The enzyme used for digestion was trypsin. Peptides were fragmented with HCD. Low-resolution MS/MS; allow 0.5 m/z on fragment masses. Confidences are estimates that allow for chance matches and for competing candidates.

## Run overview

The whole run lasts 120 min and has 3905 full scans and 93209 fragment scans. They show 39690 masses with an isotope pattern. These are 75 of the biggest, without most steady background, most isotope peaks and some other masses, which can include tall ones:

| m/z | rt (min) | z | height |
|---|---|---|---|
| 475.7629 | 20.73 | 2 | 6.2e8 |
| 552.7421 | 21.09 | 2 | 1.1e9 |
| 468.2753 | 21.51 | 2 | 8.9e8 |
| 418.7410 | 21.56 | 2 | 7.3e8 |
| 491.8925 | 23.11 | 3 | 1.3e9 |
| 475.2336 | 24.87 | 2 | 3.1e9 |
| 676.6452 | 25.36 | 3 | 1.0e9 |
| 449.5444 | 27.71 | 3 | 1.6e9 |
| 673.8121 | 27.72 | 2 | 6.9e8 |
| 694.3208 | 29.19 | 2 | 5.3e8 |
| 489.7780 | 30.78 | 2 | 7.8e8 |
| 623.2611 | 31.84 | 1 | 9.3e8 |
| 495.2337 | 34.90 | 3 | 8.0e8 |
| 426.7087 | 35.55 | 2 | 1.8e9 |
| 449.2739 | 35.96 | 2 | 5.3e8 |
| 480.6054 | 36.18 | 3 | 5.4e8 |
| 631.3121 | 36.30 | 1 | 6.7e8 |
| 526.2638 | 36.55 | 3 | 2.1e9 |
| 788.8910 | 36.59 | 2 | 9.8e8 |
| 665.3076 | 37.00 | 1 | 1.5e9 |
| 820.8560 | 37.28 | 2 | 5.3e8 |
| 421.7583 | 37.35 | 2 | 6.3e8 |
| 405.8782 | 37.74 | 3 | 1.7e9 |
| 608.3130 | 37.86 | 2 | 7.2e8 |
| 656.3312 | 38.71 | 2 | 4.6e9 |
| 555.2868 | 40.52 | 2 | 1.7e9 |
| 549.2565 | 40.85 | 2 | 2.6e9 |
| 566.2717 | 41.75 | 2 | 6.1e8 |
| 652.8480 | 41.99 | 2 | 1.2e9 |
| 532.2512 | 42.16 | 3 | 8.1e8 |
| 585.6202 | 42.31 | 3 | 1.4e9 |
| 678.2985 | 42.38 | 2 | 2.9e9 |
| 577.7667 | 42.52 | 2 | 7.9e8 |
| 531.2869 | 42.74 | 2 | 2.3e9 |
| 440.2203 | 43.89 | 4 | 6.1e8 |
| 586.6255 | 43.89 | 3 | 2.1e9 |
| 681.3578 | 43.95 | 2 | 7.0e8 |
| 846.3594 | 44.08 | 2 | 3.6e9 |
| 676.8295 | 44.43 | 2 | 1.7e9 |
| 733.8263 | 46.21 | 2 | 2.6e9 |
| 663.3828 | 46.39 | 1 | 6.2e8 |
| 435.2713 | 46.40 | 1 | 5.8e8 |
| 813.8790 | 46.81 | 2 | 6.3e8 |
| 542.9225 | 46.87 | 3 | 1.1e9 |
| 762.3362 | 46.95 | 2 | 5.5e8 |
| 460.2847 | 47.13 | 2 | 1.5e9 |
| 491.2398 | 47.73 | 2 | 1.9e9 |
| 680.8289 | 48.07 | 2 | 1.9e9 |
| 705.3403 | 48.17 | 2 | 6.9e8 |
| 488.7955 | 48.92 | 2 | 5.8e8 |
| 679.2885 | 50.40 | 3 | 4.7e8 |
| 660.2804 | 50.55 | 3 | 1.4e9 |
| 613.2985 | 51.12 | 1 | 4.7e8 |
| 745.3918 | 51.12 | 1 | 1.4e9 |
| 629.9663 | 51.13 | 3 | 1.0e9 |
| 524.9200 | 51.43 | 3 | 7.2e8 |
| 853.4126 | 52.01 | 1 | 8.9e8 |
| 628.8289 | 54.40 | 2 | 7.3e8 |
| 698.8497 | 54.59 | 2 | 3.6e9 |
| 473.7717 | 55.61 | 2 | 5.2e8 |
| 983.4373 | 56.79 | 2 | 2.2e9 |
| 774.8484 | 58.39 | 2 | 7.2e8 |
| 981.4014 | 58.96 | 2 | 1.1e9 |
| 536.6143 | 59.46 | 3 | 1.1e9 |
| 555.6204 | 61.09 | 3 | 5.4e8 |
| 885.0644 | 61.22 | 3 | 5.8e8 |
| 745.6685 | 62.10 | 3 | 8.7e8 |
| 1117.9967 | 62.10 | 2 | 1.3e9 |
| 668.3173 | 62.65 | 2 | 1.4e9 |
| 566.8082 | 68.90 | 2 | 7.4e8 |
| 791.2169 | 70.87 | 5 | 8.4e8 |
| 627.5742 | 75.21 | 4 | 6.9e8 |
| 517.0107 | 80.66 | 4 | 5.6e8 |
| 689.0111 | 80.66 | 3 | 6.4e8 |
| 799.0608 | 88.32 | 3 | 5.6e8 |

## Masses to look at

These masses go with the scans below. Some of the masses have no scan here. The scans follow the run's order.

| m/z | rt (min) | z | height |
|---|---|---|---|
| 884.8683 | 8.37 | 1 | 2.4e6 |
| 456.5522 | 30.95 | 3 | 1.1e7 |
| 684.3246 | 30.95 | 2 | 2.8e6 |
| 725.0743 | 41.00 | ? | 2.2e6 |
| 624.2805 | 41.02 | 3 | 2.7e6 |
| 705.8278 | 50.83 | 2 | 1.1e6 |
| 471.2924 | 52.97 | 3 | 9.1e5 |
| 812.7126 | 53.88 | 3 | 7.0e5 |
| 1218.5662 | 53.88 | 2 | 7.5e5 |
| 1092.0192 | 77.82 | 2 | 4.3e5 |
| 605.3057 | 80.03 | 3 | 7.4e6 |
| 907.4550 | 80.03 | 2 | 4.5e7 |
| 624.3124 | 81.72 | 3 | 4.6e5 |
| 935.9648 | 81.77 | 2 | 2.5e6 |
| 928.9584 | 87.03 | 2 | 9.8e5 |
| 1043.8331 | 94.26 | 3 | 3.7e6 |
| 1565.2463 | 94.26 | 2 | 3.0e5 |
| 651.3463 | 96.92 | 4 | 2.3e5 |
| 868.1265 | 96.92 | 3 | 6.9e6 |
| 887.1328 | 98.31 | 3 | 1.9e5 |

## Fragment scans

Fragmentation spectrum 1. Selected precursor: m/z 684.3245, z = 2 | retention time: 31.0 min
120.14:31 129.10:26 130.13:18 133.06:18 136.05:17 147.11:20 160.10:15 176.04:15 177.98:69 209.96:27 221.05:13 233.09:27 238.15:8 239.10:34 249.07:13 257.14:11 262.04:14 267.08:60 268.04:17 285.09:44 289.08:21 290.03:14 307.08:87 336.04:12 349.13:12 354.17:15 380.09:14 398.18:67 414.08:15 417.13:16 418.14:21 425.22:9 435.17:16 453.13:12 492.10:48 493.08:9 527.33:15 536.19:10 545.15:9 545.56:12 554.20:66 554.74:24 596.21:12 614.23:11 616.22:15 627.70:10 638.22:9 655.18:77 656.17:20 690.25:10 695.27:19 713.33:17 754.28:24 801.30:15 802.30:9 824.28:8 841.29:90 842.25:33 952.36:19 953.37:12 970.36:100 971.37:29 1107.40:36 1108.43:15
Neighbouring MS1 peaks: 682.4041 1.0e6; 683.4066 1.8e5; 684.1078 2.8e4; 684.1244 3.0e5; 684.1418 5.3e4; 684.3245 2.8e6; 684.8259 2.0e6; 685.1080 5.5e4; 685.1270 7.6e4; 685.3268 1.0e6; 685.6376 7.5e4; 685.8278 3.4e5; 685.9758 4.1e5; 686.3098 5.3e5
Proposed sequence: IFHESVYGQC[Carbamidomethyl]K [confident]
Marked peaks:
120.14 31 F immonium
129.10 26 y1-H2O
130.13 18 ?
133.06 18 ?
136.05 17 Y immonium
147.11 20 y1
160.10 15 ?
176.04 15 ?
177.98 69 ?
209.96 27 ?
221.05 13 ?
233.09 27 a2
238.15 8 ?
239.10 34 ?
249.07 13 ?
257.14 11 ?
262.04 14 ?
267.08 60 ?
268.04 17 ?
285.09 44 ?
289.08 21 y2-H2O
290.03 14 ?
307.08 87 y2
336.04 12 ?
349.13 12 ?
354.17 15 ?
380.09 14 b3-H2O
398.18 67 b3
414.08 15 ?
417.13 16 y3-H2O
418.14 21 y3-NH3
425.22 9 ?
435.17 16 y3
453.13 12 ?
492.10 48 y4
493.08 9 y4 13C
527.33 15 b4
536.19 10 ?
545.15 9 ?
545.56 12 ?
554.20 66 y9²⁺
554.74 24 ?
596.21 12 b5-H2O
614.23 11 b5
616.22 15 ?
627.70 10 y10²⁺
638.22 9 y5-NH3
655.18 77 y5
656.17 20 y5 13C
690.25 10 ?
695.27 19 b6-H2O
713.33 17 b6
754.28 24 y6
801.30 15 ?
802.30 9 ?
824.28 8 y7-NH3
841.29 90 y7
842.25 33 y7 13C
952.36 19 y8-H2O
953.37 12 ?
970.36 100 y8
971.37 29 y8 13C
1107.40 36 y9
1108.43 15 y9 13C

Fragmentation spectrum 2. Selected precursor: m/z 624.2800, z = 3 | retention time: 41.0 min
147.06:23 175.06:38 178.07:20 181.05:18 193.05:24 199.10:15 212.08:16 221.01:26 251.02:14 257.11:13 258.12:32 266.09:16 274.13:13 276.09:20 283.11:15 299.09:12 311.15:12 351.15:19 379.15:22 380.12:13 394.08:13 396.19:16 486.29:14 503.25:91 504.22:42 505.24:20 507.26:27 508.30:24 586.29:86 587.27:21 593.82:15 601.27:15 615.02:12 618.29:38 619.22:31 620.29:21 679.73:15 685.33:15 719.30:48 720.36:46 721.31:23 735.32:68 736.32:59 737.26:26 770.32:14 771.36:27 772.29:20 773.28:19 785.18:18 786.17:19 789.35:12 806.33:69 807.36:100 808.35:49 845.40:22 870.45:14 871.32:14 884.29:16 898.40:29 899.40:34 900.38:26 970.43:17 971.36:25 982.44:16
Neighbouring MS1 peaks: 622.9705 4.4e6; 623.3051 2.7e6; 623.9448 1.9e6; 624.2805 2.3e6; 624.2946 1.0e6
Proposed sequence: YGYQGDGFHC[Carbamidomethyl]VPGGVEK picked at isotope +1 [confident]
Marked peaks:
147.06 23 y1
175.06 38 ?
178.07 20 ?
181.05 18 ?
193.05 24 ?
199.10 15 ?
212.08 16 ?
221.01 26 b2
251.02 14 ?
257.11 13 ?
258.12 32 ?
266.09 16 ?
274.13 13 ?
276.09 20 y2
283.11 15 ?
299.09 12 ?
311.15 12 ?
351.15 19 ?
379.15 22 ?
380.12 13 ?
394.08 13 ?
396.19 16 ?
486.29 14 ?
503.25 91 ?
504.22 42 ?
505.24 20 ?
507.26 27 ?
508.30 24 ?
586.29 86 y6
587.27 21 y6 13C
593.82 15 ?
601.27 15 ?
615.02 12 ?
618.29 38 parent-H2O³⁺
619.22 31 ?
620.29 21 ?
679.73 15 y13²⁺
685.33 15 y7
719.30 48 ?
720.36 46 ?
721.31 23 ?
735.32 68 ?
736.32 59 ?
737.26 26 ?
770.32 14 ?
771.36 27 ?
772.29 20 ?
773.28 19 ?
785.18 18 ?
786.17 19 ?
789.35 12 ?
806.33 69 ?
807.36 100 ?
808.35 49 ?
845.40 22 y8
870.45 14 ?
871.32 14 ?
884.29 16 ?
898.40 29 ?
899.40 34 ?
900.38 26 ?
970.43 17 ?
971.36 25 ?
982.44 16 y9

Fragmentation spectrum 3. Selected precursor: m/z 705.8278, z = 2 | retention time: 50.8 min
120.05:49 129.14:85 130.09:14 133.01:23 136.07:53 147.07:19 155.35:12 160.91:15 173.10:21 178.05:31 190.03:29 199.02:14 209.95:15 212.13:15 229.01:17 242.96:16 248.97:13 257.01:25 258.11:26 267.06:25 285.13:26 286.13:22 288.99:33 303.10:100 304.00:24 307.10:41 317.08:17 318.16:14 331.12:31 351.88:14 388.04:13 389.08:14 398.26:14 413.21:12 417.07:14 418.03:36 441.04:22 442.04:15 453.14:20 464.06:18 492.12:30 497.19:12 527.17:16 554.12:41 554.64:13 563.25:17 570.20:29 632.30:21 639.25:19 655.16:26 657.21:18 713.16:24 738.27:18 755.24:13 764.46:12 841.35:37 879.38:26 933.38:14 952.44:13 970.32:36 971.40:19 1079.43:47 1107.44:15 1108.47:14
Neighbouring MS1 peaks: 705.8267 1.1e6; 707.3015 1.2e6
Compared with scan 1, this peptide measures about 43.01 Da heavier. Recurring here: scan 1's y1, y2, y4, y5, y7, y8, y9 and y9²⁺. Shifted by that mass: scan 1's b3 to 441.04, b4 to 570.20, b5 to 657.21.
Proposed sequence: [Carbamyl]-IFHESVYGQC[Carbamidomethyl]K [likely]
Marked peaks:
120.05 49 F immonium
129.14 85 a1 or y1-H2O
130.09 14 ?
133.01 23 ?
136.07 53 Y immonium
147.07 19 y1
155.35 12 ?
160.91 15 ?
173.10 21 ?
178.05 31 ?
190.03 29 ?
199.02 14 ?
209.95 15 ?
212.13 15 ?
229.01 17 ?
242.96 16 ?
248.97 13 ?
257.01 25 ?
258.11 26 ?
267.06 25 ?
285.13 26 ?
286.13 22 ?
288.99 33 y2-H2O
303.10 100 ?
304.00 24 ?
307.10 41 y2
317.08 17 ?
318.16 14 ?
331.12 31 ?
351.88 14 ?
388.04 13 ?
389.08 14 ?
398.26 14 ?
413.21 12 a3
417.07 14 y3-H2O
418.03 36 y3-NH3
441.04 22 b3
442.04 15 ?
453.14 20 ?
464.06 18 ?
492.12 30 y4
497.19 12 ?
527.17 16 ?
554.12 41 y9²⁺
554.64 13 ?
563.25 17 ?
570.20 29 b4
632.30 21 ?
639.25 19 b5-H2O
655.16 26 y5
657.21 18 b5
713.16 24 ?
738.27 18 b6-H2O
755.24 13 ?
764.46 12 ?
841.35 37 y7
879.38 26 ?
933.38 14 ?
952.44 13 ?
970.32 36 y8
971.40 19 y8 13C
1079.43 47 ?
1107.44 15 y9
1108.47 14 ?

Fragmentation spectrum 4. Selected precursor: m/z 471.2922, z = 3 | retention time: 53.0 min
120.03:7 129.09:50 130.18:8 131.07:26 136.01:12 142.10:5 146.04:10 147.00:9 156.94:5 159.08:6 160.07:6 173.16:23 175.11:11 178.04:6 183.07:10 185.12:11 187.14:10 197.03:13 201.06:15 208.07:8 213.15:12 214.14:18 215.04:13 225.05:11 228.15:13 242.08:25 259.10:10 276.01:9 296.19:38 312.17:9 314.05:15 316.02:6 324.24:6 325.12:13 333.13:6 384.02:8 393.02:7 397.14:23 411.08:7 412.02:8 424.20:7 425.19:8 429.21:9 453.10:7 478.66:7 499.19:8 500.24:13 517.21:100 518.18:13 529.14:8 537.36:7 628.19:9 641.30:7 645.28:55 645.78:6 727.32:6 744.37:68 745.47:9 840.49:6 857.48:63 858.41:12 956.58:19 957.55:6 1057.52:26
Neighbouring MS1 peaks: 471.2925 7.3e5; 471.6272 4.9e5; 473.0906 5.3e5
Proposed sequence: IQLTVLVKPSGTR [confident]
Marked peaks:
120.03 7 ?
129.09 50 ?
130.18 8 ?
131.07 26 ?
136.01 12 ?
142.10 5 ?
146.04 10 ?
147.00 9 ?
156.94 5 ?
159.08 6 ?
160.07 6 ?
173.16 23 ?
175.11 11 y1
178.04 6 ?
183.07 10 ?
185.12 11 ?
187.14 10 ?
197.03 13 ?
201.06 15 ?
208.07 8 ?
213.15 12 ?
214.14 18 a2
215.04 13 ?
225.05 11 b2-NH3
228.15 13 ?
242.08 25 b2
259.10 10 y2-NH3 or y5²⁺
276.01 9 y2
296.19 38 ?
312.17 9 ?
314.05 15 ?
316.02 6 y3-NH3
324.24 6 ?
325.12 13 ?
333.13 6 y3
384.02 8 ?
393.02 7 ?
397.14 23 ?
411.08 7 ?
412.02 8 ?
424.20 7 ?
425.19 8 ?
429.21 9 y8²⁺
453.10 7 ?
478.66 7 y9²⁺
499.19 8 y5-H2O
500.24 13 y5-NH3
517.21 100 y5
518.18 13 y5 13C
529.14 8 y10²⁺
537.36 7 b5-H2O
628.19 9 ?
641.30 7 ?
645.28 55 y6
645.78 6 ?
727.32 6 y7-NH3
744.37 68 y7
745.47 9 y7 13C
840.49 6 y8-NH3
857.48 63 y8
858.41 12 y8 13C
956.58 19 y9
957.55 6 y9 13C
1057.52 26 y10

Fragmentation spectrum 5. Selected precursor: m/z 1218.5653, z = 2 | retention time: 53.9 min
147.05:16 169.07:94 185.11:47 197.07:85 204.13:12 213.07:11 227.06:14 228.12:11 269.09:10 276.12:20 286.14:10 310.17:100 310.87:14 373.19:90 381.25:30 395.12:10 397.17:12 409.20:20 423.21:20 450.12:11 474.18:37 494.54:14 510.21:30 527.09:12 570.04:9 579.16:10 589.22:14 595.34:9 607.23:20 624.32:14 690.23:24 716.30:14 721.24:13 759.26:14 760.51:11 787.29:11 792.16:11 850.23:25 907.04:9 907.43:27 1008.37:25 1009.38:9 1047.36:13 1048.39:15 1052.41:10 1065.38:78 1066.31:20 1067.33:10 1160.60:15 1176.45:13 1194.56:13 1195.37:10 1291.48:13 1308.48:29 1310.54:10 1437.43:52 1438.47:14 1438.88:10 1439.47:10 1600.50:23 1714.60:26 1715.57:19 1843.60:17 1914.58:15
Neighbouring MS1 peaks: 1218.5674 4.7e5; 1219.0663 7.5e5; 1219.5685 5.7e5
Proposed sequence: LVPVLAENYENEGTGC[Carbamidomethyl]TDTPEK [confident]
Marked peaks:
147.05 16 y1
169.07 94 ?
185.11 47 a2
197.07 85 ?
204.13 12 ?
213.07 11 b2
227.06 14 ?
228.12 11 ?
269.09 10 ?
276.12 20 y2
286.14 10 ?
310.17 100 b3
310.87 14 ?
373.19 90 y3
381.25 30 a4
395.12 10 ?
397.17 12 ?
409.20 20 b4
423.21 20 ?
450.12 11 ?
474.18 37 y4
494.54 14 ?
510.21 30 ?
527.09 12 ?
570.04 9 ?
579.16 10 ?
589.22 14 y5
595.34 9 ?
607.23 20 ?
624.32 14 ?
690.23 24 y6
716.30 14 ?
721.24 13 ?
759.26 14 ?
760.51 11 ?
787.29 11 ?
792.16 11 ?
850.23 25 y7
907.04 9 ?
907.43 27 y8
1008.37 25 y9
1009.38 9 y9 13C
1047.36 13 y10-H2O
1048.39 15 y10-NH3
1052.41 10 ?
1065.38 78 y10
1066.31 20 y10 13C
1067.33 10 ?
1160.60 15 ?
1176.45 13 y11-H2O
1194.56 13 y11
1195.37 10 y11 13C
1291.48 13 y12-NH3
1308.48 29 y12
1310.54 10 ?
1437.43 52 y13
1438.47 14 y13 13C
1438.88 10 ?
1439.47 10 ?
1600.50 23 y14
1714.60 26 y15
1715.57 19 y15 13C
1843.60 17 y16
1914.58 15 y17

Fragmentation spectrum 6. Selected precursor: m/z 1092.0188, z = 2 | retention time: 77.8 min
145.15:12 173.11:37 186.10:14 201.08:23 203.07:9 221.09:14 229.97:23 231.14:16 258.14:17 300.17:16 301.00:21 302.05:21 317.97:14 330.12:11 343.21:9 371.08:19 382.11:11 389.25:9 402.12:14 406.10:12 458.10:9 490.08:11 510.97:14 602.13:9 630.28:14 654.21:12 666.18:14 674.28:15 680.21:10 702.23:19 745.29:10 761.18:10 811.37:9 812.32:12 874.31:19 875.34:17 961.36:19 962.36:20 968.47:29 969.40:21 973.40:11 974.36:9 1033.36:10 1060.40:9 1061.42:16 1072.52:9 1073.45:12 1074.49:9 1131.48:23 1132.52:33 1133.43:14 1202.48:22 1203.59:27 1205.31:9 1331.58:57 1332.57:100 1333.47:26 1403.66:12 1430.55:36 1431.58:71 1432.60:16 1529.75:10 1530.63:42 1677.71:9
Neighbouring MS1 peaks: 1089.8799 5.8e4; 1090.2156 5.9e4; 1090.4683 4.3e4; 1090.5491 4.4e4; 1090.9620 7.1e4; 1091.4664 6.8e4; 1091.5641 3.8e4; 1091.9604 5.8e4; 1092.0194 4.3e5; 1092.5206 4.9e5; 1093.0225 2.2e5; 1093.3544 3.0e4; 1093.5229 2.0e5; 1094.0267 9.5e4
Proposed sequence: SLGISPFHEYAEVVFTANDS [confident]
Marked peaks:
145.15 12 ?
173.11 37 a2
186.10 14 ?
201.08 23 b2
203.07 9 y2-H2O
221.09 14 y2
229.97 23 a3
231.14 16 ?
258.14 17 b3
300.17 16 ?
301.00 21 ?
302.05 21 ?
317.97 14 y3-NH3
330.12 11 ?
343.21 9 a4
371.08 19 b4
382.11 11 ?
389.25 9 ?
402.12 14 ?
406.10 12 y4
458.10 9 b5
490.08 11 y5-NH3
510.97 14 ?
602.13 9 ?
630.28 14 ?
654.21 12 y6
666.18 14 ?
674.28 15 a7
680.21 10 ?
702.23 19 b7
745.29 10 ?
761.18 10 ?
811.37 9 a8
812.32 12 ?
874.31 19 ?
875.34 17 ?
961.36 19 ?
962.36 20 ?
968.47 29 b9
969.40 21 b9 13C
973.40 11 ?
974.36 9 ?
1033.36 10 ?
1060.40 9 ?
1061.42 16 ?
1072.52 9 ?
1073.45 12 ?
1074.49 9 ?
1131.48 23 b10
1132.52 33 ?
1133.43 14 ?
1202.48 22 b11
1203.59 27 ?
1205.31 9 ?
1331.58 57 b12
1332.57 100 ?
1333.47 26 ?
1403.66 12 ?
1430.55 36 b13
1431.58 71 ?
1432.60 16 ?
1529.75 10 b14
1530.63 42 ?
1677.71 9 ?

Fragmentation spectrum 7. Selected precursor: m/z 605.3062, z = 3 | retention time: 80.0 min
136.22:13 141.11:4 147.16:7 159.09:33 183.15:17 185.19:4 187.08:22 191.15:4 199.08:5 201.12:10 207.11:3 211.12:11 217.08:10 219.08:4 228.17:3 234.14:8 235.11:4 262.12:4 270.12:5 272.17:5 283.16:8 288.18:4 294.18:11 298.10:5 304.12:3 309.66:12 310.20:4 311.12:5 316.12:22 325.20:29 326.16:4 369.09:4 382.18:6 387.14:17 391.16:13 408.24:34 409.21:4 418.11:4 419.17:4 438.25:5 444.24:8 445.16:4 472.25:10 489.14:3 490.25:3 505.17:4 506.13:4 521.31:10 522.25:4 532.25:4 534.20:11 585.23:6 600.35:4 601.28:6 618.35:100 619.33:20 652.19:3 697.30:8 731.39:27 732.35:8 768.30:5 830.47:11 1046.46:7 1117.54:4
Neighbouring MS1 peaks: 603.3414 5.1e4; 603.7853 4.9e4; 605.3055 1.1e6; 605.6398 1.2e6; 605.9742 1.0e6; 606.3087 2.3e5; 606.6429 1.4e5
Proposed sequence: DAEAFYASEVLPINFK [confident]
Marked peaks:
136.22 13 Y immonium
141.11 4 ?
147.16 7 y1
159.09 33 a2
183.15 17 ?
185.19 4 ?
187.08 22 b2
191.15 4 ?
199.08 5 ?
201.12 10 ?
207.11 3 ?
211.12 11 ?
217.08 10 ?
219.08 4 ?
228.17 3 ?
234.14 8 ?
235.11 4 ?
262.12 4 ?
270.12 5 ?
272.17 5 ?
283.16 8 ?
288.18 4 a3
294.18 11 y2
298.10 5 b3-H2O
304.12 3 ?
309.66 12 y5²⁺
310.20 4 ?
311.12 5 ?
316.12 22 b3
325.20 29 ?
326.16 4 ?
369.09 4 b4-H2O
382.18 6 ?
387.14 17 b4
391.16 13 y3-NH3
408.24 34 y3
409.21 4 y3 13C
418.11 4 ?
419.17 4 ?
438.25 5 ?
444.24 8 ?
445.16 4 ?
472.25 10 ?
489.14 3 ?
490.25 3 ?
505.17 4 ?
506.13 4 ?
521.31 10 y4
522.25 4 y4 13C
532.25 4 ?
534.20 11 b5
585.23 6 ?
600.35 4 y5-H2O
601.28 6 y5-NH3
618.35 100 y5
619.33 20 y5 13C
652.19 3 ?
697.30 8 b6
731.39 27 y6
732.35 8 y6 13C
768.30 5 b7
830.47 11 y7
1046.46 7 ?
1117.54 4 y10

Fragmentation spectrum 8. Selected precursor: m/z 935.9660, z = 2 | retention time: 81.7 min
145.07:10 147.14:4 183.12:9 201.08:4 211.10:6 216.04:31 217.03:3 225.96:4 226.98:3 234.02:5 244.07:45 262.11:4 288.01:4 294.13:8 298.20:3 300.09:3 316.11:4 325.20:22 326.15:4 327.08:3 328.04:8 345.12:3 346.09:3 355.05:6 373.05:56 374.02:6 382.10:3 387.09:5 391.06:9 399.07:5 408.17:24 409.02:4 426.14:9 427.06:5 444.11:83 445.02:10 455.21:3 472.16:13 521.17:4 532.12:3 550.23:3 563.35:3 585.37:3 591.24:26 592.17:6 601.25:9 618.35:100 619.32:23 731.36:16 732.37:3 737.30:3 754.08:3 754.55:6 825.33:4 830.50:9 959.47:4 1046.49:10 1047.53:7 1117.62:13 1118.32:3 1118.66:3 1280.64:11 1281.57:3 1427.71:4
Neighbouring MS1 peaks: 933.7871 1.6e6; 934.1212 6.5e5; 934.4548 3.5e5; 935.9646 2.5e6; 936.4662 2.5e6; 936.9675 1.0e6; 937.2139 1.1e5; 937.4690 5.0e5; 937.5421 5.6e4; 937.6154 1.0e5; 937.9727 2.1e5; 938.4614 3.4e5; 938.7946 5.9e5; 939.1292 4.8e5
Compared with scan 7, this peptide measures about 57.02 Da heavier. The peaks in common include that scan's y1, y2, y3, y4, y5, y6, y7 and y10. Moved by the same mass: that scan's b2 to 244.07, b3 to 373.05, b4 to 444.11, b5 to 591.24, b7 to 825.33.
Proposed sequence: [Carbamidomethyl]-DAEAFYASEVLPINFK [possible] / D[Carbamidomethyl]AEAFYASEVLPINFK [unlikely]
The peaks do not settle the modification site.
Marked peaks for the first candidate:
145.07 10 a1
147.14 4 y1
183.12 9 ?
201.08 4 ?
211.10 6 ?
216.04 31 a2
217.03 3 ?
225.96 4 b2-H2O
226.98 3 ?
234.02 5 ?
244.07 45 b2
262.11 4 ?
288.01 4 ?
294.13 8 y2
298.20 3 ?
300.09 3 ?
316.11 4 ?
325.20 22 ?
326.15 4 ?
327.08 3 ?
328.04 8 ?
345.12 3 a3
346.09 3 ?
355.05 6 b3-H2O
373.05 56 b3
374.02 6 b3 13C
382.10 3 ?
387.09 5 ?
391.06 9 y3-NH3
399.07 5 ?
408.17 24 y3
409.02 4 y3 13C
426.14 9 b4-H2O
427.06 5 ?
444.11 83 b4
445.02 10 b4 13C
455.21 3 ?
472.16 13 ?
521.17 4 y4
532.12 3 ?
550.23 3 ?
563.35 3 ?
585.37 3 ?
591.24 26 b5
592.17 6 b5 13C
601.25 9 y5-NH3
618.35 100 y5
619.32 23 y5 13C
731.36 16 y6
732.37 3 y6 13C
737.30 3 ?
754.08 3 ?
754.55 6 ?
825.33 4 b7
830.50 9 y7
959.47 4 y8
1046.49 10 y9
1047.53 7 y9 13C
1117.62 13 y10
1118.32 3 ?
1118.66 3 ?
1280.64 11 y11
1281.57 3 y11 13C
1427.71 4 y12

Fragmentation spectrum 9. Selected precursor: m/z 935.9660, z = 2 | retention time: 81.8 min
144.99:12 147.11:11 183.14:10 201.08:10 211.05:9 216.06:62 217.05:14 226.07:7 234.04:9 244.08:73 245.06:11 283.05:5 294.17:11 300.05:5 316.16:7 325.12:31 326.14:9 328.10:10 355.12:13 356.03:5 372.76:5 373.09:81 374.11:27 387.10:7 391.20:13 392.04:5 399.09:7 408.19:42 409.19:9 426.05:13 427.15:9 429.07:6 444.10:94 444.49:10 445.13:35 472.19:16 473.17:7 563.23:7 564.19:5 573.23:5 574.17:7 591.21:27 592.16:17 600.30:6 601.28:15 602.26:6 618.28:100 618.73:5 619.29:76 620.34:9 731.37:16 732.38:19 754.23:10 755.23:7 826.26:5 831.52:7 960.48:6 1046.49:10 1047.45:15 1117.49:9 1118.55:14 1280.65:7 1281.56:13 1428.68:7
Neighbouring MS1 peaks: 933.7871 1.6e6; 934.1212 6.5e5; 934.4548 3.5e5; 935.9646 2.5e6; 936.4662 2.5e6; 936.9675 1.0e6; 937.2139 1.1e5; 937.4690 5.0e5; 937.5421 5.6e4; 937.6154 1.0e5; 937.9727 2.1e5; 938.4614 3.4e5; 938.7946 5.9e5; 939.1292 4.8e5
Compared with scan 7, this peptide measures about 57.02 Da heavier. Recurring here: scan 7's y1, y2, y3, y5, y6 and y10. Shifted by that mass: that scan's b2 to 244.08, b3 to 373.09, b4 to 444.10, b5 to 591.21, b6 to 754.23.
Proposed sequence: D[Carbamidomethyl]AEAFYASEVLPINFK [possible] / [Carbamidomethyl]-DAEAFYASEVLPINFK [unlikely]
The peaks do not settle the modification site.
Marked peaks for the first candidate:
144.99 12 a1
147.11 11 y1
183.14 10 ?
201.08 10 ?
211.05 9 ?
216.06 62 a2
217.05 14 ?
226.07 7 b2-H2O
234.04 9 ?
244.08 73 b2
245.06 11 ?
283.05 5 ?
294.17 11 y2
300.05 5 ?
316.16 7 ?
325.12 31 ?
326.14 9 ?
328.10 10 ?
355.12 13 b3-H2O
356.03 5 ?
372.76 5 ?
373.09 81 b3
374.11 27 b3 13C
387.10 7 ?
391.20 13 y3-NH3
392.04 5 ?
399.09 7 ?
408.19 42 y3
409.19 9 y3 13C
426.05 13 b4-H2O
427.15 9 ?
429.07 6 ?
444.10 94 b4
444.49 10 ?
445.13 35 ?
472.19 16 ?
473.17 7 ?
563.23 7 a5
564.19 5 ?
573.23 5 b5-H2O
574.17 7 b5-NH3
591.21 27 b5
592.16 17 ?
600.30 6 y5-H2O
601.28 15 y5-NH3
602.26 6 y5-NH3 13C
618.28 100 y5
618.73 5 ?
619.29 76 ?
620.34 9 ?
731.37 16 y6
732.38 19 ?
754.23 10 b6
755.23 7 ?
826.26 5 ?
831.52 7 ?
960.48 6 ?
1046.49 10 y9
1047.45 15 ?
1117.49 9 y10
1118.55 14 ?
1280.65 7 y11
1281.56 13 ?
1428.68 7 ?

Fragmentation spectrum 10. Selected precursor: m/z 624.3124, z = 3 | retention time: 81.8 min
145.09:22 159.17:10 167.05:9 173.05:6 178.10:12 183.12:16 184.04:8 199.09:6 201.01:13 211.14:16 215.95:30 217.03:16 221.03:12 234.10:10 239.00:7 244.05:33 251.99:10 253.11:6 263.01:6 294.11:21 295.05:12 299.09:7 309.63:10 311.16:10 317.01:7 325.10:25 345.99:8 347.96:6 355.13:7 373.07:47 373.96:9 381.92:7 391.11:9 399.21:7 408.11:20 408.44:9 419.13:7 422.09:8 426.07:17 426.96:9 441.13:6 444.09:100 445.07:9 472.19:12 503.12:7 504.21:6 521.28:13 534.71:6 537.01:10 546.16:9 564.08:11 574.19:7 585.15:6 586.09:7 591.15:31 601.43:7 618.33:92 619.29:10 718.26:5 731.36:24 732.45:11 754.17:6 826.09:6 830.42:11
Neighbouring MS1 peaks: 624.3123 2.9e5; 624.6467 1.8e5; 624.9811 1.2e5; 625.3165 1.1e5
Against scan 7, this peptide measures about 57.02 Da heavier. Shared peaks include that scan's y2, y3, y4, y5, y5²⁺, y6 and y7. Shifted by that mass: scan 7's b2 to 244.05, b3 to 373.07, b4 to 444.09, b5 to 591.15, b6 to 754.17.
Proposed sequence: [Carbamidomethyl]-DAEAFYASEVLPINFK [probable]
Marked peaks:
145.09 22 a1
159.17 10 ?
167.05 9 ?
173.05 6 b1
178.10 12 ?
183.12 16 ?
184.04 8 ?
199.09 6 ?
201.01 13 ?
211.14 16 ?
215.95 30 a2
217.03 16 ?
221.03 12 ?
234.10 10 ?
239.00 7 ?
244.05 33 b2
251.99 10 ?
253.11 6 ?
263.01 6 ?
294.11 21 y2
295.05 12 ?
299.09 7 ?
309.63 10 y5²⁺
311.16 10 ?
317.01 7 ?
325.10 25 ?
345.99 8 ?
347.96 6 ?
355.13 7 b3-H2O
373.07 47 b3
373.96 9 b3 13C
381.92 7 ?
391.11 9 y3-NH3
399.21 7 ?
408.11 20 y3
408.44 9 ?
419.13 7 ?
422.09 8 ?
426.07 17 b4-H2O
426.96 9 ?
441.13 6 ?
444.09 100 b4
445.07 9 b4 13C
472.19 12 ?
503.12 7 ?
504.21 6 ?
521.28 13 y4
534.71 6 ?
537.01 10 ?
546.16 9 ?
564.08 11 ?
574.19 7 ?
585.15 6 ?
586.09 7 ?
591.15 31 b5
601.43 7 ?
618.33 92 y5
619.29 10 y5 13C
718.26 5 ?
731.36 24 y6
732.45 11 ?
754.17 6 b6
826.09 6 ?
830.42 11 y7

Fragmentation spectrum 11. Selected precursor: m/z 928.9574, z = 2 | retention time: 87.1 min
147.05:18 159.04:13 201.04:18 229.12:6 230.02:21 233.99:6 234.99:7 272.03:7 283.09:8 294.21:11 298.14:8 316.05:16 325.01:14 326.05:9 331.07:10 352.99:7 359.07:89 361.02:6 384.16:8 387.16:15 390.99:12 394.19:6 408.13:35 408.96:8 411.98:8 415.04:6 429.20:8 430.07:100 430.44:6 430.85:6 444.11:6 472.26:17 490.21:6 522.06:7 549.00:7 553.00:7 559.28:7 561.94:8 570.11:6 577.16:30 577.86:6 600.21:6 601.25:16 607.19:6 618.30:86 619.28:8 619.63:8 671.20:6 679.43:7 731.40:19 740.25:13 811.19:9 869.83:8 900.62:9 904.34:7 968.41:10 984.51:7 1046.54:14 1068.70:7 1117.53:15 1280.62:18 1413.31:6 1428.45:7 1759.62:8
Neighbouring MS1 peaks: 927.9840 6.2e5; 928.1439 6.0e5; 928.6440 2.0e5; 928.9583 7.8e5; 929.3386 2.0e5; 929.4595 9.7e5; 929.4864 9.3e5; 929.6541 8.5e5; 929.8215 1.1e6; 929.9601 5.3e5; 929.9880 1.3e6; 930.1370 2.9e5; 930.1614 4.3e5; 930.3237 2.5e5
Relative to scan 10, this peptide measures about 14.02 Da lighter. Recurring here: scan 10's y2, y3, y5 and y6. Shifted by that mass: that scan's b1 to 159.04, b2 to 230.02, b3 to 359.07, b4 to 430.07, b5 to 577.16.
Proposed sequence: [Carbamyl]-DAEAFYASEVLPINFK [probable]
Marked peaks:
147.05 18 y1
159.04 13 b1
201.04 18 ?
229.12 6 ?
230.02 21 b2
233.99 6 ?
234.99 7 ?
272.03 7 ?
283.09 8 ?
294.21 11 y2
298.14 8 ?
316.05 16 ?
325.01 14 ?
326.05 9 ?
331.07 10 a3
352.99 7 ?
359.07 89 b3
361.02 6 ?
384.16 8 ?
387.16 15 ?
390.99 12 ?
394.19 6 ?
408.13 35 y3
408.96 8 y3 13C
411.98 8 b4-H2O
415.04 6 ?
429.20 8 ?
430.07 100 b4
430.44 6 ?
430.85 6 ?
444.11 6 ?
472.26 17 ?
490.21 6 ?
522.06 7 ?
549.00 7 ?
553.00 7 ?
559.28 7 ?
561.94 8 ?
570.11 6 ?
577.16 30 b5
577.86 6 ?
600.21 6 y5-H2O
601.25 16 y5-NH3
607.19 6 ?
618.30 86 y5
619.28 8 y5 13C
619.63 8 ?
671.20 6 ?
679.43 7 ?
731.40 19 y6
740.25 13 b6
811.19 9 b7
869.83 8 ?
900.62 9 ?
904.34 7 ?
968.41 10 ?
984.51 7 ?
1046.54 14 y9
1068.70 7 ?
1117.53 15 y10
1280.62 18 y11
1413.31 6 ?
1428.45 7 ?
1759.62 8 ?

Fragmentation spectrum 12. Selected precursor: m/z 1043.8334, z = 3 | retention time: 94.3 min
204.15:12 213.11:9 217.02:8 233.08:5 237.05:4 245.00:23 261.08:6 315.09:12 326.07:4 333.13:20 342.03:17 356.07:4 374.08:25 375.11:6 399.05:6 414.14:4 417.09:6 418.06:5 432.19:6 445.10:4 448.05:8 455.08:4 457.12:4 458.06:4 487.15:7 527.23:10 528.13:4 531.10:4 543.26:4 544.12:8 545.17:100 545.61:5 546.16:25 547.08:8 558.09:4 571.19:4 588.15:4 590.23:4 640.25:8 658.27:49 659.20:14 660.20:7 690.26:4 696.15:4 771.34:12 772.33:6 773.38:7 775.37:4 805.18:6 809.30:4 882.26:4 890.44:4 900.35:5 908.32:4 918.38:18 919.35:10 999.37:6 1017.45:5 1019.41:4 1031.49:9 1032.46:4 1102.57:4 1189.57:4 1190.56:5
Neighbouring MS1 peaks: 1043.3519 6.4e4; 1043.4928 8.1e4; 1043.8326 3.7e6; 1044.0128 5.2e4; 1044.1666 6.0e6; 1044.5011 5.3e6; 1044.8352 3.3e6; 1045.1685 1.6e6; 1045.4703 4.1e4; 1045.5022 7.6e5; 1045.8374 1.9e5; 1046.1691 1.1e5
Proposed sequence: DEELGC[Carbamidomethyl]TLVELTYTSNDSALFILPDEGK [confident]
Marked peaks:
204.15 12 y2
213.11 9 ?
217.02 8 a2
233.08 5 ?
237.05 4 ?
245.00 23 b2
261.08 6 ?
315.09 12 y3-H2O
326.07 4 ?
333.13 20 y3
342.03 17 ?
356.07 4 b3-H2O
374.08 25 b3
375.11 6 b3 13C
399.05 6 ?
414.14 4 ?
417.09 6 ?
418.06 5 ?
432.19 6 ?
445.10 4 ?
448.05 8 y4
455.08 4 ?
457.12 4 ?
458.06 4 ?
487.15 7 b4
527.23 10 y5-H2O
528.13 4 ?
531.10 4 ?
543.26 4 ?
544.12 8 b5
545.17 100 y5
545.61 5 ?
546.16 25 ?
547.08 8 ?
558.09 4 ?
571.19 4 ?
588.15 4 ?
590.23 4 ?
640.25 8 y6-H2O
658.27 49 y6
659.20 14 y6 13C
660.20 7 ?
690.26 4 ?
696.15 4 ?
771.34 12 y7
772.33 6 y7 13C
773.38 7 ?
775.37 4 ?
805.18 6 b7
809.30 4 ?
882.26 4 ?
890.44 4 ?
900.35 5 ?
908.32 4 ?
918.38 18 y8
919.35 10 y8 13C
999.37 6 b9-H2O
1017.45 5 b9
1019.41 4 ?
1031.49 9 y9
1032.46 4 y9 13C
1102.57 4 y10
1189.57 4 y11
1190.56 5 ?

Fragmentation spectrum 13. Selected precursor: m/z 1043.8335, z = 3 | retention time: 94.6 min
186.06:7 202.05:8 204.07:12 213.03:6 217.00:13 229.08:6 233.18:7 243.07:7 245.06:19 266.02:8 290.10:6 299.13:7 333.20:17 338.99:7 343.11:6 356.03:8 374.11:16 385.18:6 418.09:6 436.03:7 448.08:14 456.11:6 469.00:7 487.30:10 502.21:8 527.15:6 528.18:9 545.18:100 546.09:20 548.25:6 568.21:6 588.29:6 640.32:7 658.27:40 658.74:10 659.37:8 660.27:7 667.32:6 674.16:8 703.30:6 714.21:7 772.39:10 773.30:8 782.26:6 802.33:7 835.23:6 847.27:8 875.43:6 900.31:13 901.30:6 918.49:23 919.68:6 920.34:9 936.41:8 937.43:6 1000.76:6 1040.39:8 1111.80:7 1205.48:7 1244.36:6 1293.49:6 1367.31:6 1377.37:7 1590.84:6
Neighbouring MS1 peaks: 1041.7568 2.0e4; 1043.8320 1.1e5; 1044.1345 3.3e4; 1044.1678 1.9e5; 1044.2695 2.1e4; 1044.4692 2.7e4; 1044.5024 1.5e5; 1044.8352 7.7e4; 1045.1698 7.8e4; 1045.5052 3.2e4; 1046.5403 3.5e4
The same precursor as scan 12 and at about the same time. Shared peaks include scan 12's b3, b4, y2, y3, y4, y5, y6 and y8.
Proposed sequence: DEELGC[Carbamidomethyl]TLVELTYTSNDSALFILPDEGK [probable]
Marked peaks:
186.06 7 y2-H2O
202.05 8 ?
204.07 12 y2
213.03 6 ?
217.00 13 a2
229.08 6 ?
233.18 7 ?
243.07 7 ?
245.06 19 b2
266.02 8 ?
290.10 6 ?
299.13 7 ?
333.20 17 y3
338.99 7 ?
343.11 6 ?
356.03 8 b3-H2O
374.11 16 b3
385.18 6 ?
418.09 6 ?
436.03 7 ?
448.08 14 y4
456.11 6 ?
469.00 7 ?
487.30 10 b4
502.21 8 ?
527.15 6 ?
528.18 9 y5-NH3
545.18 100 y5
546.09 20 y5 13C
548.25 6 ?
568.21 6 ?
588.29 6 ?
640.32 7 y6-H2O
658.27 40 y6
658.74 10 ?
659.37 8 ?
660.27 7 ?
667.32 6 ?
674.16 8 ?
703.30 6 ?
714.21 7 ?
772.39 10 ?
773.30 8 ?
782.26 6 ?
802.33 7 ?
835.23 6 ?
847.27 8 b15-H2O²⁺
875.43 6 ?
900.31 13 b8-H2O
901.30 6 b8-H2O 13C
918.49 23 y8
919.68 6 y8 13C
920.34 9 ?
936.41 8 y17²⁺
937.43 6 ?
1000.76 6 ?
1040.39 8 ?
1111.80 7 ?
1205.48 7 ?
1244.36 6 ?
1293.49 6 ?
1367.31 6 ?
1377.37 7 ?
1590.84 6 ?

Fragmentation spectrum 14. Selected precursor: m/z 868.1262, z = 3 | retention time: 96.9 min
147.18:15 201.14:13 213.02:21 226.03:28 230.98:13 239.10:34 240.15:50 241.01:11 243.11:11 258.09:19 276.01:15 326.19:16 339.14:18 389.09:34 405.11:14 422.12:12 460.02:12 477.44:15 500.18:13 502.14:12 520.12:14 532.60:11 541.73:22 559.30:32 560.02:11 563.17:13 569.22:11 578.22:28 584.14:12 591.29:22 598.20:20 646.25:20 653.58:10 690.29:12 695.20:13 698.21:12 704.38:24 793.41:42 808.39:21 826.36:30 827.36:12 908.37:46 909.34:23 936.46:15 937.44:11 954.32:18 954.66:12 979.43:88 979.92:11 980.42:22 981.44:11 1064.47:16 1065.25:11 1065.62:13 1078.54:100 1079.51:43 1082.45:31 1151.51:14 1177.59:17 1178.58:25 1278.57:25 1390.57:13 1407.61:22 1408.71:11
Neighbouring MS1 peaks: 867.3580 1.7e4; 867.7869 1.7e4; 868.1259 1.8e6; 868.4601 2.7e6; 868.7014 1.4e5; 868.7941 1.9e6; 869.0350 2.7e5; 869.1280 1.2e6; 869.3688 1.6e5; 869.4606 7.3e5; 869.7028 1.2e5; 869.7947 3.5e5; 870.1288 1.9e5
Proposed sequence: QKPQITEEQLETVVADFSGLLEK [confident]
Marked peaks:
147.18 15 ?
201.14 13 ?
213.02 21 ?
226.03 28 ?
230.98 13 ?
239.10 34 b2-H2O
240.15 50 ?
241.01 11 ?
243.11 11 ?
258.09 19 y2-H2O
276.01 15 y2
326.19 16 a3
339.14 18 ?
389.09 34 y3
405.11 14 ?
422.12 12 ?
460.02 12 ?
477.44 15 ?
500.18 13 ?
502.14 12 y4
520.12 14 ?
532.60 11 ?
541.73 22 b9²⁺
559.30 32 y5
560.02 11 ?
563.17 13 ?
569.22 11 ?
578.22 28 b5-NH3
584.14 12 ?
591.29 22 ?
598.20 20 b10²⁺
646.25 20 y6
653.58 10 ?
690.29 12 ?
695.20 13 ?
698.21 12 ?
704.38 24 y13²⁺ or b12-H2O²⁺
793.41 42 y7
808.39 21 b7-NH3
826.36 30 ?
827.36 12 ?
908.37 46 y8
909.34 23 y8 13C
936.46 15 b8-H2O
937.44 11 b8-H2O 13C
954.32 18 b8 or y17²⁺
954.66 12 ?
979.43 88 y9
979.92 11 ?
980.42 22 ?
981.44 11 ?
1064.47 16 b9-H2O
1065.25 11 ?
1065.62 13 ?
1078.54 100 y10
1079.51 43 y10 13C
1082.45 31 b9
1151.51 14 ?
1177.59 17 y11
1178.58 25 b10-NH3
1278.57 25 y12
1390.57 13 ?
1407.61 22 y13
1408.71 11 y13 13C

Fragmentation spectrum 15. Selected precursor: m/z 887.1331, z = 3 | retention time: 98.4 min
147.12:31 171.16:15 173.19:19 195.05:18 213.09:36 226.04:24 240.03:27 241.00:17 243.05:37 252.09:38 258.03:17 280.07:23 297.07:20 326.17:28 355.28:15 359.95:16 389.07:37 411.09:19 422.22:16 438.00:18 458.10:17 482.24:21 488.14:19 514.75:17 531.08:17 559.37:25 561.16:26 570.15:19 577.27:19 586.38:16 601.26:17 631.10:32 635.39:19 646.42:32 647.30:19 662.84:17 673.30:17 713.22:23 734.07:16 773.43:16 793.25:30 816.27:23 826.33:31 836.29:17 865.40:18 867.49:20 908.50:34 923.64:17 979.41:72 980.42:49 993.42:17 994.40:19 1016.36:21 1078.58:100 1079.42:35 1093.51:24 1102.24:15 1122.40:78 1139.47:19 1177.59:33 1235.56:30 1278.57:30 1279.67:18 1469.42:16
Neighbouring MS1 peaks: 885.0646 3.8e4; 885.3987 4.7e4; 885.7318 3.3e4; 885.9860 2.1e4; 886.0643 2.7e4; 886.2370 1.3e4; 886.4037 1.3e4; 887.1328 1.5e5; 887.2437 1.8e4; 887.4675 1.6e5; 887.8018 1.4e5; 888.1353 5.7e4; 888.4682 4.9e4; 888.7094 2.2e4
Proposed sequence: QKPQITE[Carbamidomethyl]EQLETVVADFSGLLEK [possible] / QK[Carbamidomethyl]PQITEEQLETVVADFSGLLEK [unlikely] / QKPQITEE[Carbamidomethyl]QLETVVADFSGLLEK [unlikely] / [Carbamidomethyl]-QKPQITEEQLETVVADFSGLLEK [unlikely]
The peaks do not settle the modification site.
Marked peaks for the first candidate:
147.12 31 y1
171.16 15 ?
173.19 19 ?
195.05 18 y3²⁺
213.09 36 ?
226.04 24 ?
240.03 27 b2-NH3
241.00 17 ?
243.05 37 ?
252.09 38 y4²⁺
258.03 17 y2-H2O
280.07 23 y5²⁺
297.07 20 ?
326.17 28 a3
355.28 15 ?
359.95 16 ?
389.07 37 y3
411.09 19 ?
422.22 16 ?
438.00 18 ?
458.10 17 ?
482.24 21 b4
488.14 19 ?
514.75 17 ?
531.08 17 ?
559.37 25 y5
561.16 26 ?
570.15 19 ?
577.27 19 b5-H2O
586.38 16 ?
601.26 17 ?
631.10 32 ?
635.39 19 ?
646.42 32 y6
647.30 19 ?
662.84 17 ?
673.30 17 ?
713.22 23 ?
734.07 16 ?
773.43 16 ?
793.25 30 y7
816.27 23 ?
826.33 31 ?
836.29 17 ?
865.40 18 b7-NH3
867.49 20 b15-H2O²⁺
908.50 34 y8
923.64 17 ?
979.41 72 y9
980.42 49 y9 13C
993.42 17 b8-H2O
994.40 19 b8-NH3
1016.36 21 ?
1078.58 100 y10
1079.42 35 y10 13C
1093.51 24 ?
1102.24 15 ?
1122.40 78 ?
1139.47 19 b9
1177.59 33 y11
1235.56 30 b10-NH3
1278.57 30 y12
1279.67 18 y12 13C
1469.42 16 ?

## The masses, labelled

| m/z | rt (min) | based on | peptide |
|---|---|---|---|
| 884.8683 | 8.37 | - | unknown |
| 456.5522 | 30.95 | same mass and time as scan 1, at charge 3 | IFHESVYGQC[Carbamidomethyl]K |
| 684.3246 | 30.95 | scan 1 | IFHESVYGQC[Carbamidomethyl]K |
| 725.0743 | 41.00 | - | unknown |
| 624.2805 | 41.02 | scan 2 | YGYQGDGFHC[Carbamidomethyl]VPGGVEK picked at isotope +1 |
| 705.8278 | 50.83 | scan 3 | [Carbamyl]-IFHESVYGQC[Carbamidomethyl]K (uncertain) |
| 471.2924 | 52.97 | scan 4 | IQLTVLVKPSGTR |
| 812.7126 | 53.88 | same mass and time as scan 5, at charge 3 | LVPVLAENYENEGTGC[Carbamidomethyl]TDTPEK |
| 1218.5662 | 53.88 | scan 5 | LVPVLAENYENEGTGC[Carbamidomethyl]TDTPEK |
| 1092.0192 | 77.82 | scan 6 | SLGISPFHEYAEVVFTANDS |
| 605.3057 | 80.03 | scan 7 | DAEAFYASEVLPINFK |
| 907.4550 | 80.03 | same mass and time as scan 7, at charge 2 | DAEAFYASEVLPINFK |
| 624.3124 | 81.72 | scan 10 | [Carbamidomethyl]-DAEAFYASEVLPINFK |
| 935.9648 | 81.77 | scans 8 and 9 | [Carbamidomethyl]-DAEAFYASEVLPINFK (uncertain) |
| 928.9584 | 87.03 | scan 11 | [Carbamyl]-DAEAFYASEVLPINFK |
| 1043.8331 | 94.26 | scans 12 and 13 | DEELGC[Carbamidomethyl]TLVELTYTSNDSALFILPDEGK |
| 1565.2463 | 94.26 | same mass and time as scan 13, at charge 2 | DEELGC[Carbamidomethyl]TLVELTYTSNDSALFILPDEGK |
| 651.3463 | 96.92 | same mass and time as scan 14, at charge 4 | QKPQITEEQLETVVADFSGLLEK |
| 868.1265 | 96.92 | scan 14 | QKPQITEEQLETVVADFSGLLEK |
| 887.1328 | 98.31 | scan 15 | QKPQITE[Carbamidomethyl]EQLETVVADFSGLLEK (only a guess) |